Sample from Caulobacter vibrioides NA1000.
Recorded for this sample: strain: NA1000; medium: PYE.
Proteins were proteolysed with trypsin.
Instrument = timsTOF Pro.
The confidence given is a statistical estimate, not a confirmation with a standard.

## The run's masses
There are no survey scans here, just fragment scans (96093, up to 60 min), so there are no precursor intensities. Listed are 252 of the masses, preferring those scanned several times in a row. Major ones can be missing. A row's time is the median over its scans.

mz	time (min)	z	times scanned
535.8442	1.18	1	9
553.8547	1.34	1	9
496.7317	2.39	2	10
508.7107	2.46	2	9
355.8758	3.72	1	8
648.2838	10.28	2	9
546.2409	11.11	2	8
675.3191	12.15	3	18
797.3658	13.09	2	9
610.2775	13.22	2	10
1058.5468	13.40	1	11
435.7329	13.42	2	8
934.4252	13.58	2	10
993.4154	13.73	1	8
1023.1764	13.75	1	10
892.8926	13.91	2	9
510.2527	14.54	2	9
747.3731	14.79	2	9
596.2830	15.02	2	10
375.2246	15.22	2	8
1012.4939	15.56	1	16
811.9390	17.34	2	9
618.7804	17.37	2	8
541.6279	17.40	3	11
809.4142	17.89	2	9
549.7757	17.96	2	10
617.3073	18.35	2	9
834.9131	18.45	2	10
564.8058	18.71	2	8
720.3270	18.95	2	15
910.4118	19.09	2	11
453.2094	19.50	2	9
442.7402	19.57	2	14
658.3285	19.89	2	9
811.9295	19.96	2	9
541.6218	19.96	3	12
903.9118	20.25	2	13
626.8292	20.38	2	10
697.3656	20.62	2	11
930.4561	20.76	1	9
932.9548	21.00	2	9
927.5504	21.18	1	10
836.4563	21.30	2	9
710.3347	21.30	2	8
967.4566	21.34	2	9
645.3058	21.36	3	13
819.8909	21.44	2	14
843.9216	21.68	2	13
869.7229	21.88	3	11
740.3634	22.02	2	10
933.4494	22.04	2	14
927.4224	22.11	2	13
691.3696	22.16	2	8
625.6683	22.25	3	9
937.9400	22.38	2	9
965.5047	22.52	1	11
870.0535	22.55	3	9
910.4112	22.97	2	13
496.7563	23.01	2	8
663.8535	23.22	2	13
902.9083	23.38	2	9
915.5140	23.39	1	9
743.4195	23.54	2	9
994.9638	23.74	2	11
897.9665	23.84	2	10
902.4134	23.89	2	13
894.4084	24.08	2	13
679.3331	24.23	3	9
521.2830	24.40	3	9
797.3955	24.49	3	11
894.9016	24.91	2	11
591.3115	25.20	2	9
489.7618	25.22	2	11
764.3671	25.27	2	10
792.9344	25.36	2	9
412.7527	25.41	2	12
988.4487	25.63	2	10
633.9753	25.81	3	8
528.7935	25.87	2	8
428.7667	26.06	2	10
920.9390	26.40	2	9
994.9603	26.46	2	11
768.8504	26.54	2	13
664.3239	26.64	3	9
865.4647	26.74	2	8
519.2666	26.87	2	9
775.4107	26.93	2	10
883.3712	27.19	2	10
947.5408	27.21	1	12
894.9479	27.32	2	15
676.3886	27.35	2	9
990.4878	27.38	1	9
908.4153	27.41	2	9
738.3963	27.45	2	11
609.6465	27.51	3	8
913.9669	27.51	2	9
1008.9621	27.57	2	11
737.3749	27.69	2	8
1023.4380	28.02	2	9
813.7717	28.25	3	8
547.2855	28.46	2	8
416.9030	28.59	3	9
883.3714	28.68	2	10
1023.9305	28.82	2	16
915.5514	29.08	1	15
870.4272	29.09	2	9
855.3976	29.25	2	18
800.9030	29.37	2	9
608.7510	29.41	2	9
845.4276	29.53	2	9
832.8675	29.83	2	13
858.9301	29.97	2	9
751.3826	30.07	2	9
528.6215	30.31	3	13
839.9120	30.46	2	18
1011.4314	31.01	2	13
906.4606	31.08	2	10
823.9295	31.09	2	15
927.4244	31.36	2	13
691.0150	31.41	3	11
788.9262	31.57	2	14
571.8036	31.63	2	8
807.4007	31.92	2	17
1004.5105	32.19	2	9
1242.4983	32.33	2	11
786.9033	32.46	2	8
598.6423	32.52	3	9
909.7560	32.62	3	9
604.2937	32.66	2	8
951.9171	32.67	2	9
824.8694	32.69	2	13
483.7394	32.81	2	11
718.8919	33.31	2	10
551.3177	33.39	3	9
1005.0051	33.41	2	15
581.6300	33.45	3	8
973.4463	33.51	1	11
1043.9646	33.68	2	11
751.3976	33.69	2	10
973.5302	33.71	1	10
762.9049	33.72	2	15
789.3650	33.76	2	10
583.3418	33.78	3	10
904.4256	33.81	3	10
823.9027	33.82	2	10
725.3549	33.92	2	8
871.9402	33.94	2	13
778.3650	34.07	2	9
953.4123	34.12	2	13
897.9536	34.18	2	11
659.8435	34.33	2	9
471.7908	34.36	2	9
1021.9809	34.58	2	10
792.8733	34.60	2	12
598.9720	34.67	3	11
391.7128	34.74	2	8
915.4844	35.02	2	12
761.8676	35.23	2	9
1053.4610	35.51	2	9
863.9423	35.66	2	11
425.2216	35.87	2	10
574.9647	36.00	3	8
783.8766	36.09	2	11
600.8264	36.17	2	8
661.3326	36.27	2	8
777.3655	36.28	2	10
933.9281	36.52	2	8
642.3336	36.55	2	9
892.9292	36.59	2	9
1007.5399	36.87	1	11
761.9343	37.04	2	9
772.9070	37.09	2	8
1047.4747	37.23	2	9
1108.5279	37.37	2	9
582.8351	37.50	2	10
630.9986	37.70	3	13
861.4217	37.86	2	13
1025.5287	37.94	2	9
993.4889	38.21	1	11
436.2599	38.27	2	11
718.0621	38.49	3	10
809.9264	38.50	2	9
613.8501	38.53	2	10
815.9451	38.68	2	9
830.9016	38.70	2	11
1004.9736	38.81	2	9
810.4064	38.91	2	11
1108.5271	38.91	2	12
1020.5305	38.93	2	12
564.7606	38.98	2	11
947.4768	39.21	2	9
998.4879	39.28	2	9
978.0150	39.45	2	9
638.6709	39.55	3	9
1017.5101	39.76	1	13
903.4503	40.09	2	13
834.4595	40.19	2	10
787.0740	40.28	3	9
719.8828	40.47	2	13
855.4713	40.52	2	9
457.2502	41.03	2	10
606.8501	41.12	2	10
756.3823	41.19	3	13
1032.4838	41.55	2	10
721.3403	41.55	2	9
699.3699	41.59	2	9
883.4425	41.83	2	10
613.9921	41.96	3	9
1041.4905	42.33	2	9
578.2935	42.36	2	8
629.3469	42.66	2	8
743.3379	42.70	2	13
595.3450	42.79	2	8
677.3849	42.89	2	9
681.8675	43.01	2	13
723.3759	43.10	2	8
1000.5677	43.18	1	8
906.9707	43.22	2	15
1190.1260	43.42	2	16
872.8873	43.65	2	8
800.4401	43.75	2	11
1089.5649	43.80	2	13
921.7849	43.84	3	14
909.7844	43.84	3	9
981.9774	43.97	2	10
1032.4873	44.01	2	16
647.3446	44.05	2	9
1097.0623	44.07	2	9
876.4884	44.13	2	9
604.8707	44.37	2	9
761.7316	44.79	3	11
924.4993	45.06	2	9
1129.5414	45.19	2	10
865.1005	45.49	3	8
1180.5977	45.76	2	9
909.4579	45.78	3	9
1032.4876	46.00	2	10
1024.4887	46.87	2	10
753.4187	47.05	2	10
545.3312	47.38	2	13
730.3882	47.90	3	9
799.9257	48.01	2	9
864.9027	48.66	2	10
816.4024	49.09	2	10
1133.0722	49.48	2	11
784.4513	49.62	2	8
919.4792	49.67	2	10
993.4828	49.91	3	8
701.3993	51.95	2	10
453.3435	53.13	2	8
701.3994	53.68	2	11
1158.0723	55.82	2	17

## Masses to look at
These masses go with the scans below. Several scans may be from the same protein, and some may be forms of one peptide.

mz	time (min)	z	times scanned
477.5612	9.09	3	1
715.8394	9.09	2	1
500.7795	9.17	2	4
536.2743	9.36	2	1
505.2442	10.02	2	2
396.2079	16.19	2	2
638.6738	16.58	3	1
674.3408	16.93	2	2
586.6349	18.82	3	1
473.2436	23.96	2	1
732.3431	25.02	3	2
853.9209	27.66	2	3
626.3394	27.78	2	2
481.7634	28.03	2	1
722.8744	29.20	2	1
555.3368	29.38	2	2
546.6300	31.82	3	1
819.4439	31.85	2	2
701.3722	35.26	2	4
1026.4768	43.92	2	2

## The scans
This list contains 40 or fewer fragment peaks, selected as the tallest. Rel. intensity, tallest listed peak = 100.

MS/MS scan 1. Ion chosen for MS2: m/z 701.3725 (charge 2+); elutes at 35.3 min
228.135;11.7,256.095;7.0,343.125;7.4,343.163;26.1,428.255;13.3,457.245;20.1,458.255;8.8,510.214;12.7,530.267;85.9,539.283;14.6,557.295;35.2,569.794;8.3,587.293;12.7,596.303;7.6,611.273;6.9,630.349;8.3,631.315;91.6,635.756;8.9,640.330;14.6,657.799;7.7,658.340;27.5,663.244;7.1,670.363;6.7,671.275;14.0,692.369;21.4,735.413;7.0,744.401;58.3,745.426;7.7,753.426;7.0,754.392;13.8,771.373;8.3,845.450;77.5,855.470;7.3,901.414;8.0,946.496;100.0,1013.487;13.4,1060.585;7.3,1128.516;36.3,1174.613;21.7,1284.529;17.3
Interpreted peaks: 530.267: y5 | 631.315: y6 +T | 744.401: y7 +L | 845.450: y8 +T | 946.496: y9 +T | 1174.613: y11 +DI | 228.135: b2 +NL | 343.163: b3 +D | 557.295: b5 +IT | 658.340: b6 +T | 539.283: b5-18 | 640.330: b6-18 | 753.426: b7-18 | 754.392: b7-17 | 630.349: a6 | 692.369: precursor-18^2
Potential peptides:
1) NLDITTLTPGNSR, 99%

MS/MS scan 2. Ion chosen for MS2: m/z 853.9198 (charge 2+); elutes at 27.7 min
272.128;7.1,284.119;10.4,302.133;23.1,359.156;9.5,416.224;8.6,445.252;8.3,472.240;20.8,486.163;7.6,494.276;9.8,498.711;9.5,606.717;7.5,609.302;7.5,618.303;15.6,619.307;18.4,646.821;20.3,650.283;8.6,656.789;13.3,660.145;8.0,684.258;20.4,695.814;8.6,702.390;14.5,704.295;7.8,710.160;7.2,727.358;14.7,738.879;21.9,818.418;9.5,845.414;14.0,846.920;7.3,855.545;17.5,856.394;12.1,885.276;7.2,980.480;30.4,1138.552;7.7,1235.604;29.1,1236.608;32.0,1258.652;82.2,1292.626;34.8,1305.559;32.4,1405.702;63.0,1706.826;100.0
Interpreted peaks: 702.390: y7 | 980.480: y9 +YD | 1138.552: y11 +SA | 1235.604: y12 +P | 618.303: y12^2 | 1292.626: y13 +G | 646.821: y13^2 | 1405.702: y14 +I | 738.879: y15^2 +A | 302.133: b3 +ETA | 472.240: b5 +IG | 727.358: b8 +PSA | 609.302: y12-18^2 | 284.119: b3-18 | 845.414: precursor-17^2 | 1706.826: precursor | 1236.608: y12 M+1
Potential peptides:
1) ETAIGPSAYDAGTQAVR, 90%

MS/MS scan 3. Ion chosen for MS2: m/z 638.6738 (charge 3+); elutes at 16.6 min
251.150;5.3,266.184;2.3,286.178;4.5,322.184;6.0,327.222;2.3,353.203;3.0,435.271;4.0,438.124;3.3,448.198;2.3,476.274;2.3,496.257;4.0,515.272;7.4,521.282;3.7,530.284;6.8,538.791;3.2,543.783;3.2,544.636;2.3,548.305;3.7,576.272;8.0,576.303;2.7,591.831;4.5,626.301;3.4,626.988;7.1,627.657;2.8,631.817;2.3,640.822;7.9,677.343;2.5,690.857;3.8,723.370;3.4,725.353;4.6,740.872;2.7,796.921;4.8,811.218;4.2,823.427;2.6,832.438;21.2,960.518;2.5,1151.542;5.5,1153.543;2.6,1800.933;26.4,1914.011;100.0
Interpreted peaks: 1151.542: y10 | 576.272: y10^2 | 796.921: y14^2 | 832.438: y15^2 +A | 1800.933: y16 +H | 251.150: b2 +LH | 322.184: b3 +A | 435.271: b4 +I | 823.427: y15-18^2 | 1914.011: precursor
Potential peptides:
1) LHAIVTKPYGEDSEAKR, 90%

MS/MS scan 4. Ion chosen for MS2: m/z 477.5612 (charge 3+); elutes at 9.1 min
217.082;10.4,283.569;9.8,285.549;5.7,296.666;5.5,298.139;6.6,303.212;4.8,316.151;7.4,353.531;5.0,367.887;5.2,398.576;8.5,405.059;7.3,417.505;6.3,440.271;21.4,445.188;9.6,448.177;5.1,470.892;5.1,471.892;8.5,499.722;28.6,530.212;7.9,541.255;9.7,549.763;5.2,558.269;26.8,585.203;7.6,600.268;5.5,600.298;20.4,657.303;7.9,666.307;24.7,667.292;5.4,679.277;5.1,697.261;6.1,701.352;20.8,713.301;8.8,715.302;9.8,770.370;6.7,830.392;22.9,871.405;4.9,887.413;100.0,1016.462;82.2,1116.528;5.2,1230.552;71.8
Interpreted peaks: 303.212: y2 +KR | 440.271: y3 +H | 600.298: y4 +C(cam) | 701.352: y5 +T | 830.392: y6 +E | 887.413: y7 +G | 1016.462: y8 +E | 558.269: y9^2 +V | 1230.552: y10 +D | 666.307: y11^2 +T | 316.151: b3 +VTD | 499.722: y8-18^2 | 549.763: y9-17^2 | 657.303: y11-18^2 | 298.139: b3-18 | 471.892: precursor-17^3 | 217.082: TD internal
Potential peptides:
1) VTDVEGETC(cam)HKR, 99%

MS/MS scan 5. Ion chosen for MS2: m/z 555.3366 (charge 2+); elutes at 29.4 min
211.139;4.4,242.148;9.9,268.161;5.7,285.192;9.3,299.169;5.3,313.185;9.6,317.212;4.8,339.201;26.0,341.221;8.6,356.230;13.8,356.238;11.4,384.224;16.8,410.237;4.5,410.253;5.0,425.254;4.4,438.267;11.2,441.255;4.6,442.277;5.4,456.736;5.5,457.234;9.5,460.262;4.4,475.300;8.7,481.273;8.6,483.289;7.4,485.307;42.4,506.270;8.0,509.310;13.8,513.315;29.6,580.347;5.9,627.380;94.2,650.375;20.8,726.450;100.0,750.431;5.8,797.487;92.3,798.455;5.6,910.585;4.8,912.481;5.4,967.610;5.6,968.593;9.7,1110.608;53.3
Interpreted peaks: 485.307: y5 | 627.380: y7 +AA | 726.450: y8 +V | 797.487: y9 +A | 313.185: b4 | 384.224: b5 +A | 483.289: b6 +V | 285.192: a4 | 356.230: a5 | 242.148: AGL internal | 339.201: VAAP internal
Potential peptides:
1) AAGLAVAAPAVAK, 99%

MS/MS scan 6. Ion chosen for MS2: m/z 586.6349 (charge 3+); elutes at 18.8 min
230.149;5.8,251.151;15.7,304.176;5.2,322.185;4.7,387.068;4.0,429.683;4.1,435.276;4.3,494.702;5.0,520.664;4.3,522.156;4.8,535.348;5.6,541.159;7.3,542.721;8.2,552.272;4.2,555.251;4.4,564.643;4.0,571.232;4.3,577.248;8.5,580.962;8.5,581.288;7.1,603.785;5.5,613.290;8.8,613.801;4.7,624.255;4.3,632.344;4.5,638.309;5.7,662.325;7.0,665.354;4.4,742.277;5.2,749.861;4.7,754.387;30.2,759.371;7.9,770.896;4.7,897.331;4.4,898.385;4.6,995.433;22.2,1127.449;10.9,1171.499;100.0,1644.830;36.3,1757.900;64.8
Compared with scan 3, this peptide measures about 156.12 Da lighter. Shared peaks include that scan's b2, b3 and b4. Shifted by that mass, divided by the ion's charge: scan 3's y10 to 995.433 (y9 here), y15^2 to 754.387 (y14^2 here), y16 to 1644.830 (y15 here).
Interpreted peaks: 898.385: y8 | 995.433: y9 +P | 662.325: y12^2 +VTK | 754.387: y14^2 +AI | 1644.830: y15 +H | 251.151: b2 +LH | 322.185: b3 +A | 435.276: b4 +I | 770.896: b14^2 | 603.785: y11-18^2 | 304.176: b3-18 | 580.962: precursor-17^3
Potential peptides:
1) LHAIVTKPYGEDSEAK, 90%

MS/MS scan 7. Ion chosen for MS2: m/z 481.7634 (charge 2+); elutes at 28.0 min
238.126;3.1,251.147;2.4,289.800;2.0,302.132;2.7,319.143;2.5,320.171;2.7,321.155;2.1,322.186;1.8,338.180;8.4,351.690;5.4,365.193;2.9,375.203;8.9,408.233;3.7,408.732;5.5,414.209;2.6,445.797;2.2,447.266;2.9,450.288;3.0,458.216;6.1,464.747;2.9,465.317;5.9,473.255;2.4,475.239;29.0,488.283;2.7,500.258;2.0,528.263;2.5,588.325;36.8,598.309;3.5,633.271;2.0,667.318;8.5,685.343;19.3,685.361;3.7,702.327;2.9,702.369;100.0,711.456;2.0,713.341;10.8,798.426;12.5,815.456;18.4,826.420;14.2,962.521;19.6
Interpreted peaks: 338.180: y2 +YR | 475.239: y3 +H | 588.325: y4 +L | 702.369: y5 +N | 351.690: y5^2 | 815.456: y6 +L | 408.233: y6^2 | 375.203: b3 +FLN | 488.283: b4 +L | 320.171: y2-18 | 321.155: y2-17 | 458.216: y3-17 | 685.343: y5-17 | 798.426: y6-17 | 473.255: precursor-17^2 | 962.521: precursor | 365.193: NLH internal
Potential peptides:
1) FLNLHYR, 99%

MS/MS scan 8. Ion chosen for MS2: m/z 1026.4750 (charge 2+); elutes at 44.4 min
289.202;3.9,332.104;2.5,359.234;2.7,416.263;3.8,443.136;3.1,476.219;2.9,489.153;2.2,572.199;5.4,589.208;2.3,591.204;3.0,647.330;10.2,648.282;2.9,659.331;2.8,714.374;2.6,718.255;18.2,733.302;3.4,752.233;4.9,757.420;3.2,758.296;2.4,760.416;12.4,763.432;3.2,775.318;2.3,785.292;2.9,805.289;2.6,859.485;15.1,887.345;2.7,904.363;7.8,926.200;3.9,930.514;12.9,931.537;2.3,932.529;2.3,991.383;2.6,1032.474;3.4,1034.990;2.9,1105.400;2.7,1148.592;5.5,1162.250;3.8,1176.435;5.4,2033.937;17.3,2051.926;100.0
Interpreted peaks: 416.263: y4 | 647.330: y6 +C(cam)A | 760.416: y7 +L | 859.485: y8 +V | 930.514: y9 +A | 1148.592: y11 +SM | 589.208: b5 | 718.255: b6 +E | 805.289: b7 +S | 904.363: b8 +V | 991.383: b9 +S | 659.331: y13-17^2 | 443.136: b4-17 | 1105.400: b10-17 | 1176.435: b11-17
Potential peptides:
1) QTDDEESVSMAVLC(cam)AGALR, 99%

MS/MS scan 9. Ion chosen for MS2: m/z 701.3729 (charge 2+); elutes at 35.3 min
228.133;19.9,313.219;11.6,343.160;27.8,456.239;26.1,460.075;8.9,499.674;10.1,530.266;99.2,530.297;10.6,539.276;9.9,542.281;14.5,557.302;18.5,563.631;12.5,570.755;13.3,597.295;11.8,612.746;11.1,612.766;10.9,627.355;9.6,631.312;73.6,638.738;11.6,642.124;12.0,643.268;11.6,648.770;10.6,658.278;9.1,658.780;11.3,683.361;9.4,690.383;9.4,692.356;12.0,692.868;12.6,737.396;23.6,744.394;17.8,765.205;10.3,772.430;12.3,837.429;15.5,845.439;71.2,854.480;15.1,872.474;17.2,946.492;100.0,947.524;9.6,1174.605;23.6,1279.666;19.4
The same precursor as scan 1 and at about the same time. The peaks in common include scan 1's b3, b5, y5, y6, y7, y8, y9 and y11.
Interpreted peaks: 530.266: y5 | 631.312: y6 +T | 744.394: y7 +L | 845.439: y8 +T | 946.492: y9 +T | 530.297: y10^2 +I | 1174.605: y11 +D | 228.133: b2 +NL | 343.160: b3 +D | 456.239: b4 +I | 557.302: b5 +T | 872.474: b8 +TLT | 539.276: b5-18 | 692.356: precursor-18^2 | 692.868: precursor-17^2
Potential peptides:
1) NLDITTLTPGNSR, 99%

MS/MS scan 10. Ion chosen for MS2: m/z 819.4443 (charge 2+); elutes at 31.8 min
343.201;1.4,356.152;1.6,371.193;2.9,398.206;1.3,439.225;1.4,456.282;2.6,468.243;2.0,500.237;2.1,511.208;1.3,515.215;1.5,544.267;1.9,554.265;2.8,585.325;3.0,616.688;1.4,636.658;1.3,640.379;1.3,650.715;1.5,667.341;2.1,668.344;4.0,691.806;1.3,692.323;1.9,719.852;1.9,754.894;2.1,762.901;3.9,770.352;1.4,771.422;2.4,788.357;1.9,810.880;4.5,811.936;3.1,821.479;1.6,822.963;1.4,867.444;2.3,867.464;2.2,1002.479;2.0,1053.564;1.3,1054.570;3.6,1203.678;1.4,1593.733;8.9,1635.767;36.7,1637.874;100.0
Interpreted peaks: 439.225: y3 +YTR | 554.265: y4 +D | 667.341: y5 +I | 867.464: y7 +TV | 1053.564: y9 +SV | 762.901: y13^2 | 456.282: b4 | 585.325: b5 +E | 771.422: b7 +SV | 1637.874: precursor
Potential peptides:
1) IKDVESVTVIDYTR, 90%

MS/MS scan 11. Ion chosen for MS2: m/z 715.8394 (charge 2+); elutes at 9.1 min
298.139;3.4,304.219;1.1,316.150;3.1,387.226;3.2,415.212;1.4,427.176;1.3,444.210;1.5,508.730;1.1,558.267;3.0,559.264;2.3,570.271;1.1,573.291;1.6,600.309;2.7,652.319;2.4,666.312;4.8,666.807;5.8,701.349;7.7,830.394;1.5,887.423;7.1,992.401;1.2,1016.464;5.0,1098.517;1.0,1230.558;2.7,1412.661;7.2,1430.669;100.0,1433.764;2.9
Same neutral mass as scan 4, in a different charge state and at about the same time. Shared peaks include scan 4's y4, y5, y6, y7, y8, y9^2, y10 and y11^2.
Interpreted peaks: 600.309: y4 | 701.349: y5 +T | 830.394: y6 +E | 887.423: y7 +G | 444.210: y7^2 | 1016.464: y8 +E | 508.730: y8^2 | 558.267: y9^2 +V | 1230.558: y10 +D | 666.312: y11^2 +T | 316.150: b3 +VTD | 415.212: b4 +V | 1098.517: y9-17 | 298.139: b3-18 | 387.226: a4 | 1430.669: precursor
Potential peptides:
1) VTDVEGETC(cam)HKR, 99%

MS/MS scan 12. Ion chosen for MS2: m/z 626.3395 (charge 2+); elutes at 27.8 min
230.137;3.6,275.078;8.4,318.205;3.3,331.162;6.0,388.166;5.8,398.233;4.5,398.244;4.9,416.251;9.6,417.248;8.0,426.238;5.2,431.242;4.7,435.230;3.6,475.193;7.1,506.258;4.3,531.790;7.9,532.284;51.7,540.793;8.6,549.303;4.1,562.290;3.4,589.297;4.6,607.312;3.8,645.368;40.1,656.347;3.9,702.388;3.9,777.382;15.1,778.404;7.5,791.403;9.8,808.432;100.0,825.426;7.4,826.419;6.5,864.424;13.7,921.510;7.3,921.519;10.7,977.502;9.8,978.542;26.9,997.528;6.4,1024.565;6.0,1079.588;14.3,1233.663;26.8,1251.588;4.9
Interpreted peaks: 431.242: y4 | 532.284: y5 +T | 645.368: y6 +L | 808.432: y7 +Y | 921.519: y8 +I | 978.542: y9 +G | 1079.588: y10 +T | 331.162: b4 | 607.312: b6 +IY | 791.403: y7-17 | 531.790: y10-17^2 | 426.238: b5-18 | 589.297: b6-18 | 702.388: b7-18
Potential peptides:
1) TATGIYLTNAAR, 99%

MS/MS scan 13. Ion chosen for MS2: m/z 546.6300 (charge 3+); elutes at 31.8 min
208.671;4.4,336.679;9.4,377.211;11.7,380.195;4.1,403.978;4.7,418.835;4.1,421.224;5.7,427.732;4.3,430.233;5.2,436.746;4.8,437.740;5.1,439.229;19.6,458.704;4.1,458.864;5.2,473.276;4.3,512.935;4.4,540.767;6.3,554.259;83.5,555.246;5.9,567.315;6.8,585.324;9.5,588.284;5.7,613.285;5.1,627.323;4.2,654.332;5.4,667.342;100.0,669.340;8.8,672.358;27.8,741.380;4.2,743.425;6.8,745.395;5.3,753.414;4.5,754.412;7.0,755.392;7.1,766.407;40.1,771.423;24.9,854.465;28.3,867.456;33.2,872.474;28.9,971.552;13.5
The same neutral mass as scan 10, at another charge and at about the same time. Recurring here: scan 10's b5, b7, y3, y4, y5 and y7.
Interpreted peaks: 439.229: y3 +YTR | 554.259: y4 +D | 667.342: y5 +I | 766.407: y6 +V | 867.456: y7 +T | 585.324: b5 | 672.358: b6 +S | 336.679: b6^2 | 771.423: b7 +V | 872.474: b8 +T | 436.746: b8^2 | 971.552: b9 +V | 421.224: y3-18 | 567.315: b5-18 | 753.414: b7-18 | 377.211: b7-18^2 | 854.465: b8-18 | 427.732: b8-18^2
Potential peptides:
1) IKDVESVTVIDYTR, 99%

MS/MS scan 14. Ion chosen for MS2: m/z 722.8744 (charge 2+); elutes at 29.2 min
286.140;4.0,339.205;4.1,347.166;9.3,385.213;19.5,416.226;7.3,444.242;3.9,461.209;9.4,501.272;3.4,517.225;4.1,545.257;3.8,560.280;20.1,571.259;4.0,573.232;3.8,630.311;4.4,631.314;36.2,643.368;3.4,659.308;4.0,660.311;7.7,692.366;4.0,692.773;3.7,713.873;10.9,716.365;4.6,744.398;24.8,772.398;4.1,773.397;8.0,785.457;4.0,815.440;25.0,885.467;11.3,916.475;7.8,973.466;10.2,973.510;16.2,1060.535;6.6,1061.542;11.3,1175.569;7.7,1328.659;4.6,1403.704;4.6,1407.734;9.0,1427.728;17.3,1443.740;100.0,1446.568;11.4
Interpreted peaks: 347.166: y3 +N(deam)GR | 461.209: y4 +N | 560.280: y5 +V | 631.314: y6 +A | 744.398: y7 +L | 815.440: y8 +A | 916.475: y9 +T | 973.510: y10 +G | 1060.535: y11 +S | 1175.569: y12 +D | 385.213: b4 | 630.311: b7 +SGT | 885.467: b10 +ALA | 1328.659: y14-17 | 713.873: precursor-18^2 | 286.140: GID internal
Potential peptides:
1) VGIDSGTALAVNN(deam)GR, 95%

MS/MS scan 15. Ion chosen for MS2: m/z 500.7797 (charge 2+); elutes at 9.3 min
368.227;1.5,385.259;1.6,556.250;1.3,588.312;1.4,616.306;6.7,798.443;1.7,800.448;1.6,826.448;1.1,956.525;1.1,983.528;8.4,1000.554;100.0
Interpreted peaks: 385.259: y3 +PIR | 616.306: b5 | 826.448: b7 +PI | 368.227: y3-17 | 588.312: a5 | 798.443: a7 | 1000.554: precursor
Potential peptides:
1) RETTQPIR, 90%

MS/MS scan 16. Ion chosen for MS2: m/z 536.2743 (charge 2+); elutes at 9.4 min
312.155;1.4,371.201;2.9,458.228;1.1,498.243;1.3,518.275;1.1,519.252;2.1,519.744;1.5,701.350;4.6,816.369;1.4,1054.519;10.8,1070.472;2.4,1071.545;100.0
Interpreted peaks: 701.350: y5 | 816.369: y6 +D | 458.228: y7^2 +V | 371.201: b3 +RVD | 518.275: b4 +F | 1071.545: precursor
Potential peptides:
1) RVDFHNQR, 90%

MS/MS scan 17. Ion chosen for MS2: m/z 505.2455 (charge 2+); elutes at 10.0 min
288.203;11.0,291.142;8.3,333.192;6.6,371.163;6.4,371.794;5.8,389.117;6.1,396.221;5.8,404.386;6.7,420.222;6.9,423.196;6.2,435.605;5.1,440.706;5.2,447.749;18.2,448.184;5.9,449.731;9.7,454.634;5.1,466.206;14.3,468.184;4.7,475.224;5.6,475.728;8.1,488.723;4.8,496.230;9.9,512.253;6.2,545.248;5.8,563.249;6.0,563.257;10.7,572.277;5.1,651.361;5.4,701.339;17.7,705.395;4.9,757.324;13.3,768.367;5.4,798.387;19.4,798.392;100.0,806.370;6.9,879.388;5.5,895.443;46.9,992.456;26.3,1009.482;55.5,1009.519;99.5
Interpreted peaks: 333.192: y2 +WK | 420.222: y3 +S | 701.339: y6 +GHS | 798.387: y7 +P | 895.443: y8 +P | 291.142: b3-18 | 1009.482: precursor
Potential peptides:
1) NPPGHSSWK, 99%

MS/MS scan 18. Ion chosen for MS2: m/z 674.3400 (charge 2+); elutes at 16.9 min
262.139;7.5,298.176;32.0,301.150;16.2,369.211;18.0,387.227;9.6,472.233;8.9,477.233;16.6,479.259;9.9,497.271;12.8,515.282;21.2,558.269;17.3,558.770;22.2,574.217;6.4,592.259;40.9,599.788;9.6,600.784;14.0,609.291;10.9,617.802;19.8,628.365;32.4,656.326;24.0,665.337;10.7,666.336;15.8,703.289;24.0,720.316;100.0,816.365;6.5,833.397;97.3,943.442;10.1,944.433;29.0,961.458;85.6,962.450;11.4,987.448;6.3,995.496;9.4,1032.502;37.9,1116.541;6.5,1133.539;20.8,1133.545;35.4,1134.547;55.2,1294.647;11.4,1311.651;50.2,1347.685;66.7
Interpreted peaks: 262.139: y2 +DK | 477.233: y4 +SQ | 592.259: y5 +D | 720.316: y6 +Q | 833.397: y7 +I | 961.458: y8 +Q | 1032.502: y9 +A | 1133.545: y10 +T | 617.802: y11^2 +T | 387.227: b4 | 515.282: b5 +Q | 628.365: b6 +I | 703.289: y6-17 | 816.365: y7-17 | 943.442: y8-18 | 944.433: y8-17 | 472.233: y8-18^2 | 558.269: y10-18^2 | 558.770: y10-17^2 | 609.291: y11-17^2 | 298.176: b3-18 | 369.211: b4-18 | 497.271: b5-18 | 665.337: precursor-18^2 | 1347.685: precursor | 301.150: TAQ internal
Potential peptides:
1) LTTAQIQDSQDK, 99%

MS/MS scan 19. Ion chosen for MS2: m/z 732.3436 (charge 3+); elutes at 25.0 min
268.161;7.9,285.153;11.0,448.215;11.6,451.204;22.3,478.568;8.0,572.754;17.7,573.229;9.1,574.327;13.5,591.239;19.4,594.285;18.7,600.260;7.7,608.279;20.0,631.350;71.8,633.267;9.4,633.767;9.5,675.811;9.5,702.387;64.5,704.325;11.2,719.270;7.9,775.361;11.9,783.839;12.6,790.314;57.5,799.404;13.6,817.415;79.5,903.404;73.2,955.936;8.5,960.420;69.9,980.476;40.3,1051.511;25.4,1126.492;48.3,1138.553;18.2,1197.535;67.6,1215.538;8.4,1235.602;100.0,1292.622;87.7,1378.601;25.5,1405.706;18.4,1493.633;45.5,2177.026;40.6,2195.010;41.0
Relative to scan 2, the neutral mass is about 488.18 Da heavier. Shared peaks include scan 2's y7, y9, y11, y12, y13 and y14. Shifted by that mass: scan 2's b3 to 790.314 (b7 here), b5 to 960.420 (b9 here), b8 to 1215.538 (b12 here).
Interpreted peaks: 574.327: y5 | 631.350: y6 +G | 702.387: y7 +A | 817.415: y8 +D | 980.476: y9 +Y | 1051.511: y10 +A | 1138.553: y11 +S | 1235.602: y12 +P | 1292.622: y13 +G | 1405.706: y14 +I | 719.270: b6 | 790.314: b7 +A | 903.404: b8 +I | 960.420: b9 +G | 572.754: b11^2 +PS | 1215.538: b12 +A | 608.279: b12^2 | 1378.601: b13 +Y | 1493.633: b14 +D | 799.404: y8-18 | 1126.492: b11-18 | 1197.535: b12-18 | 2195.010: precursor
Potential peptides:
1) C(cam)GDRETAIGPSAYDAGTQAVR, 99%

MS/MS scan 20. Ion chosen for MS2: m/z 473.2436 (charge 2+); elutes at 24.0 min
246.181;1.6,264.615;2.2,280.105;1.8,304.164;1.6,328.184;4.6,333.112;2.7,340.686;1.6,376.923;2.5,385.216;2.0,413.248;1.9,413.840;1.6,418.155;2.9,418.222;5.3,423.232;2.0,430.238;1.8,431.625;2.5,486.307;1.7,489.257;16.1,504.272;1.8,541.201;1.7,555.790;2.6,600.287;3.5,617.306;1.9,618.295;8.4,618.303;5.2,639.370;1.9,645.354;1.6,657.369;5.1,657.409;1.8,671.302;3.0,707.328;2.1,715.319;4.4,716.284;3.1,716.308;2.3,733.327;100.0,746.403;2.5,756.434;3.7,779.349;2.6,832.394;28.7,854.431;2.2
Interpreted peaks: 418.222: y3 +GWR | 489.257: y4 +A | 618.303: y5 +E | 733.327: y6 +D | 832.394: y7 +V | 328.184: b3 +LVD | 600.287: y5-18 | 715.319: y6-18 | 716.308: y6-17
Potential peptides:
1) LVDEAGWR, 99%

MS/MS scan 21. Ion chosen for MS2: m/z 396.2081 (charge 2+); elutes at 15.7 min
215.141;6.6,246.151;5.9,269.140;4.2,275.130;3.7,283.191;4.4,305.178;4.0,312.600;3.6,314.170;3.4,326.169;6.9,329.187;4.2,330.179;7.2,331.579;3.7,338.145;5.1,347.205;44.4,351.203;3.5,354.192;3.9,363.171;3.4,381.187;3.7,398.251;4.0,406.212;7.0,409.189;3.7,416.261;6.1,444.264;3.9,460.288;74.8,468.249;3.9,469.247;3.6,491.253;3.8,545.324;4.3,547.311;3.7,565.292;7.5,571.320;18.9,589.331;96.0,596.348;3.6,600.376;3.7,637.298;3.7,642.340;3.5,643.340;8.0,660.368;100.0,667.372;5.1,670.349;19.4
Interpreted peaks: 347.205: y3 +TAR | 460.288: y4 +I | 589.331: y5 +E | 660.368: y6 +A | 329.187: y3-18 | 330.179: y3-17 | 571.320: y5-18 | 643.340: y6-17 | 215.141: IT internal | 314.170: AEI internal
Potential peptides:
1) MAEITAR, 99%

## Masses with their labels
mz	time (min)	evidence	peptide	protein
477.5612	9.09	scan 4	VTDVEGETC(cam)HKR	Two-component response regulator (A0A0H3CD37)
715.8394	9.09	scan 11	VTDVEGETC(cam)HKR	Two-component response regulator (A0A0H3CD37)
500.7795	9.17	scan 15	RETTQPIR	murB
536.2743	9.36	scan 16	RVDFHNQR	Two-component response regulator (A0A0H3CD37)
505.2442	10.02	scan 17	NPPGHSSWK	murB
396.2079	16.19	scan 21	MAEITAR	murB
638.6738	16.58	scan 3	LHAIVTKPYGEDSEAKR	Two-component response regulator (A0A0H3CD37)
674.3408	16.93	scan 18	LTTAQIQDSQDK	Two-component response regulator (A0A0H3CD37)
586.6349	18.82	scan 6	LHAIVTKPYGEDSEAK	Two-component response regulator (A0A0H3CD37)
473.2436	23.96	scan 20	LVDEAGWR	murB
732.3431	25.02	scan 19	C(cam)GDRETAIGPSAYDAGTQAVR	Two-component response regulator (A0A0H3CD37)
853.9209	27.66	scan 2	ETAIGPSAYDAGTQAVR	Two-component response regulator (A0A0H3CD37)
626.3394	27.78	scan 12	TATGIYLTNAAR	Two-component response regulator (A0A0H3CD37)
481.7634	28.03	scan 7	FLNLHYR	Two-component response regulator (A0A0H3CD37)
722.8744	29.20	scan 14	VGIDSGTALAVNN(deam)GR	Two-component response regulator (A0A0H3CD37)
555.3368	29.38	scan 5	AAGLAVAAPAVAK	Two-component response regulator (A0A0H3CD37)
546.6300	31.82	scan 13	IKDVESVTVIDYTR	Two-component response regulator (A0A0H3CD37)
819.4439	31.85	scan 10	IKDVESVTVIDYTR	Two-component response regulator (A0A0H3CD37)
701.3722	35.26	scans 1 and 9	NLDITTLTPGNSR	Two-component response regulator (A0A0H3CD37)
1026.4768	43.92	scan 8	QTDDEESVSMAVLC(cam)AGALR	Two-component response regulator (A0A0H3CD37)

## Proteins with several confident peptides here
- Scans 1, 2, 3, 4, 5, 6, 7, 8, 9, 10, 11, 12, 13, 14, 16, 18 and 19: 14 peptides of Two-component response regulator (CCNA_02783, A0A0H3CD37). These scans cover residues 18-31, 64-75, 79-85, 98-122, 154-168, 192-203, 219-230, 267-279, 350-368, 429-449 and 483-495 of its 508 residues.
- Scans 15, 17, 20 and 21: 4 peptides of UDP-N-acetylenolpyruvoylglucosamine reductase (murB, B8H085). These scans cover residues 203-217 and 227-243 of its 301 residues.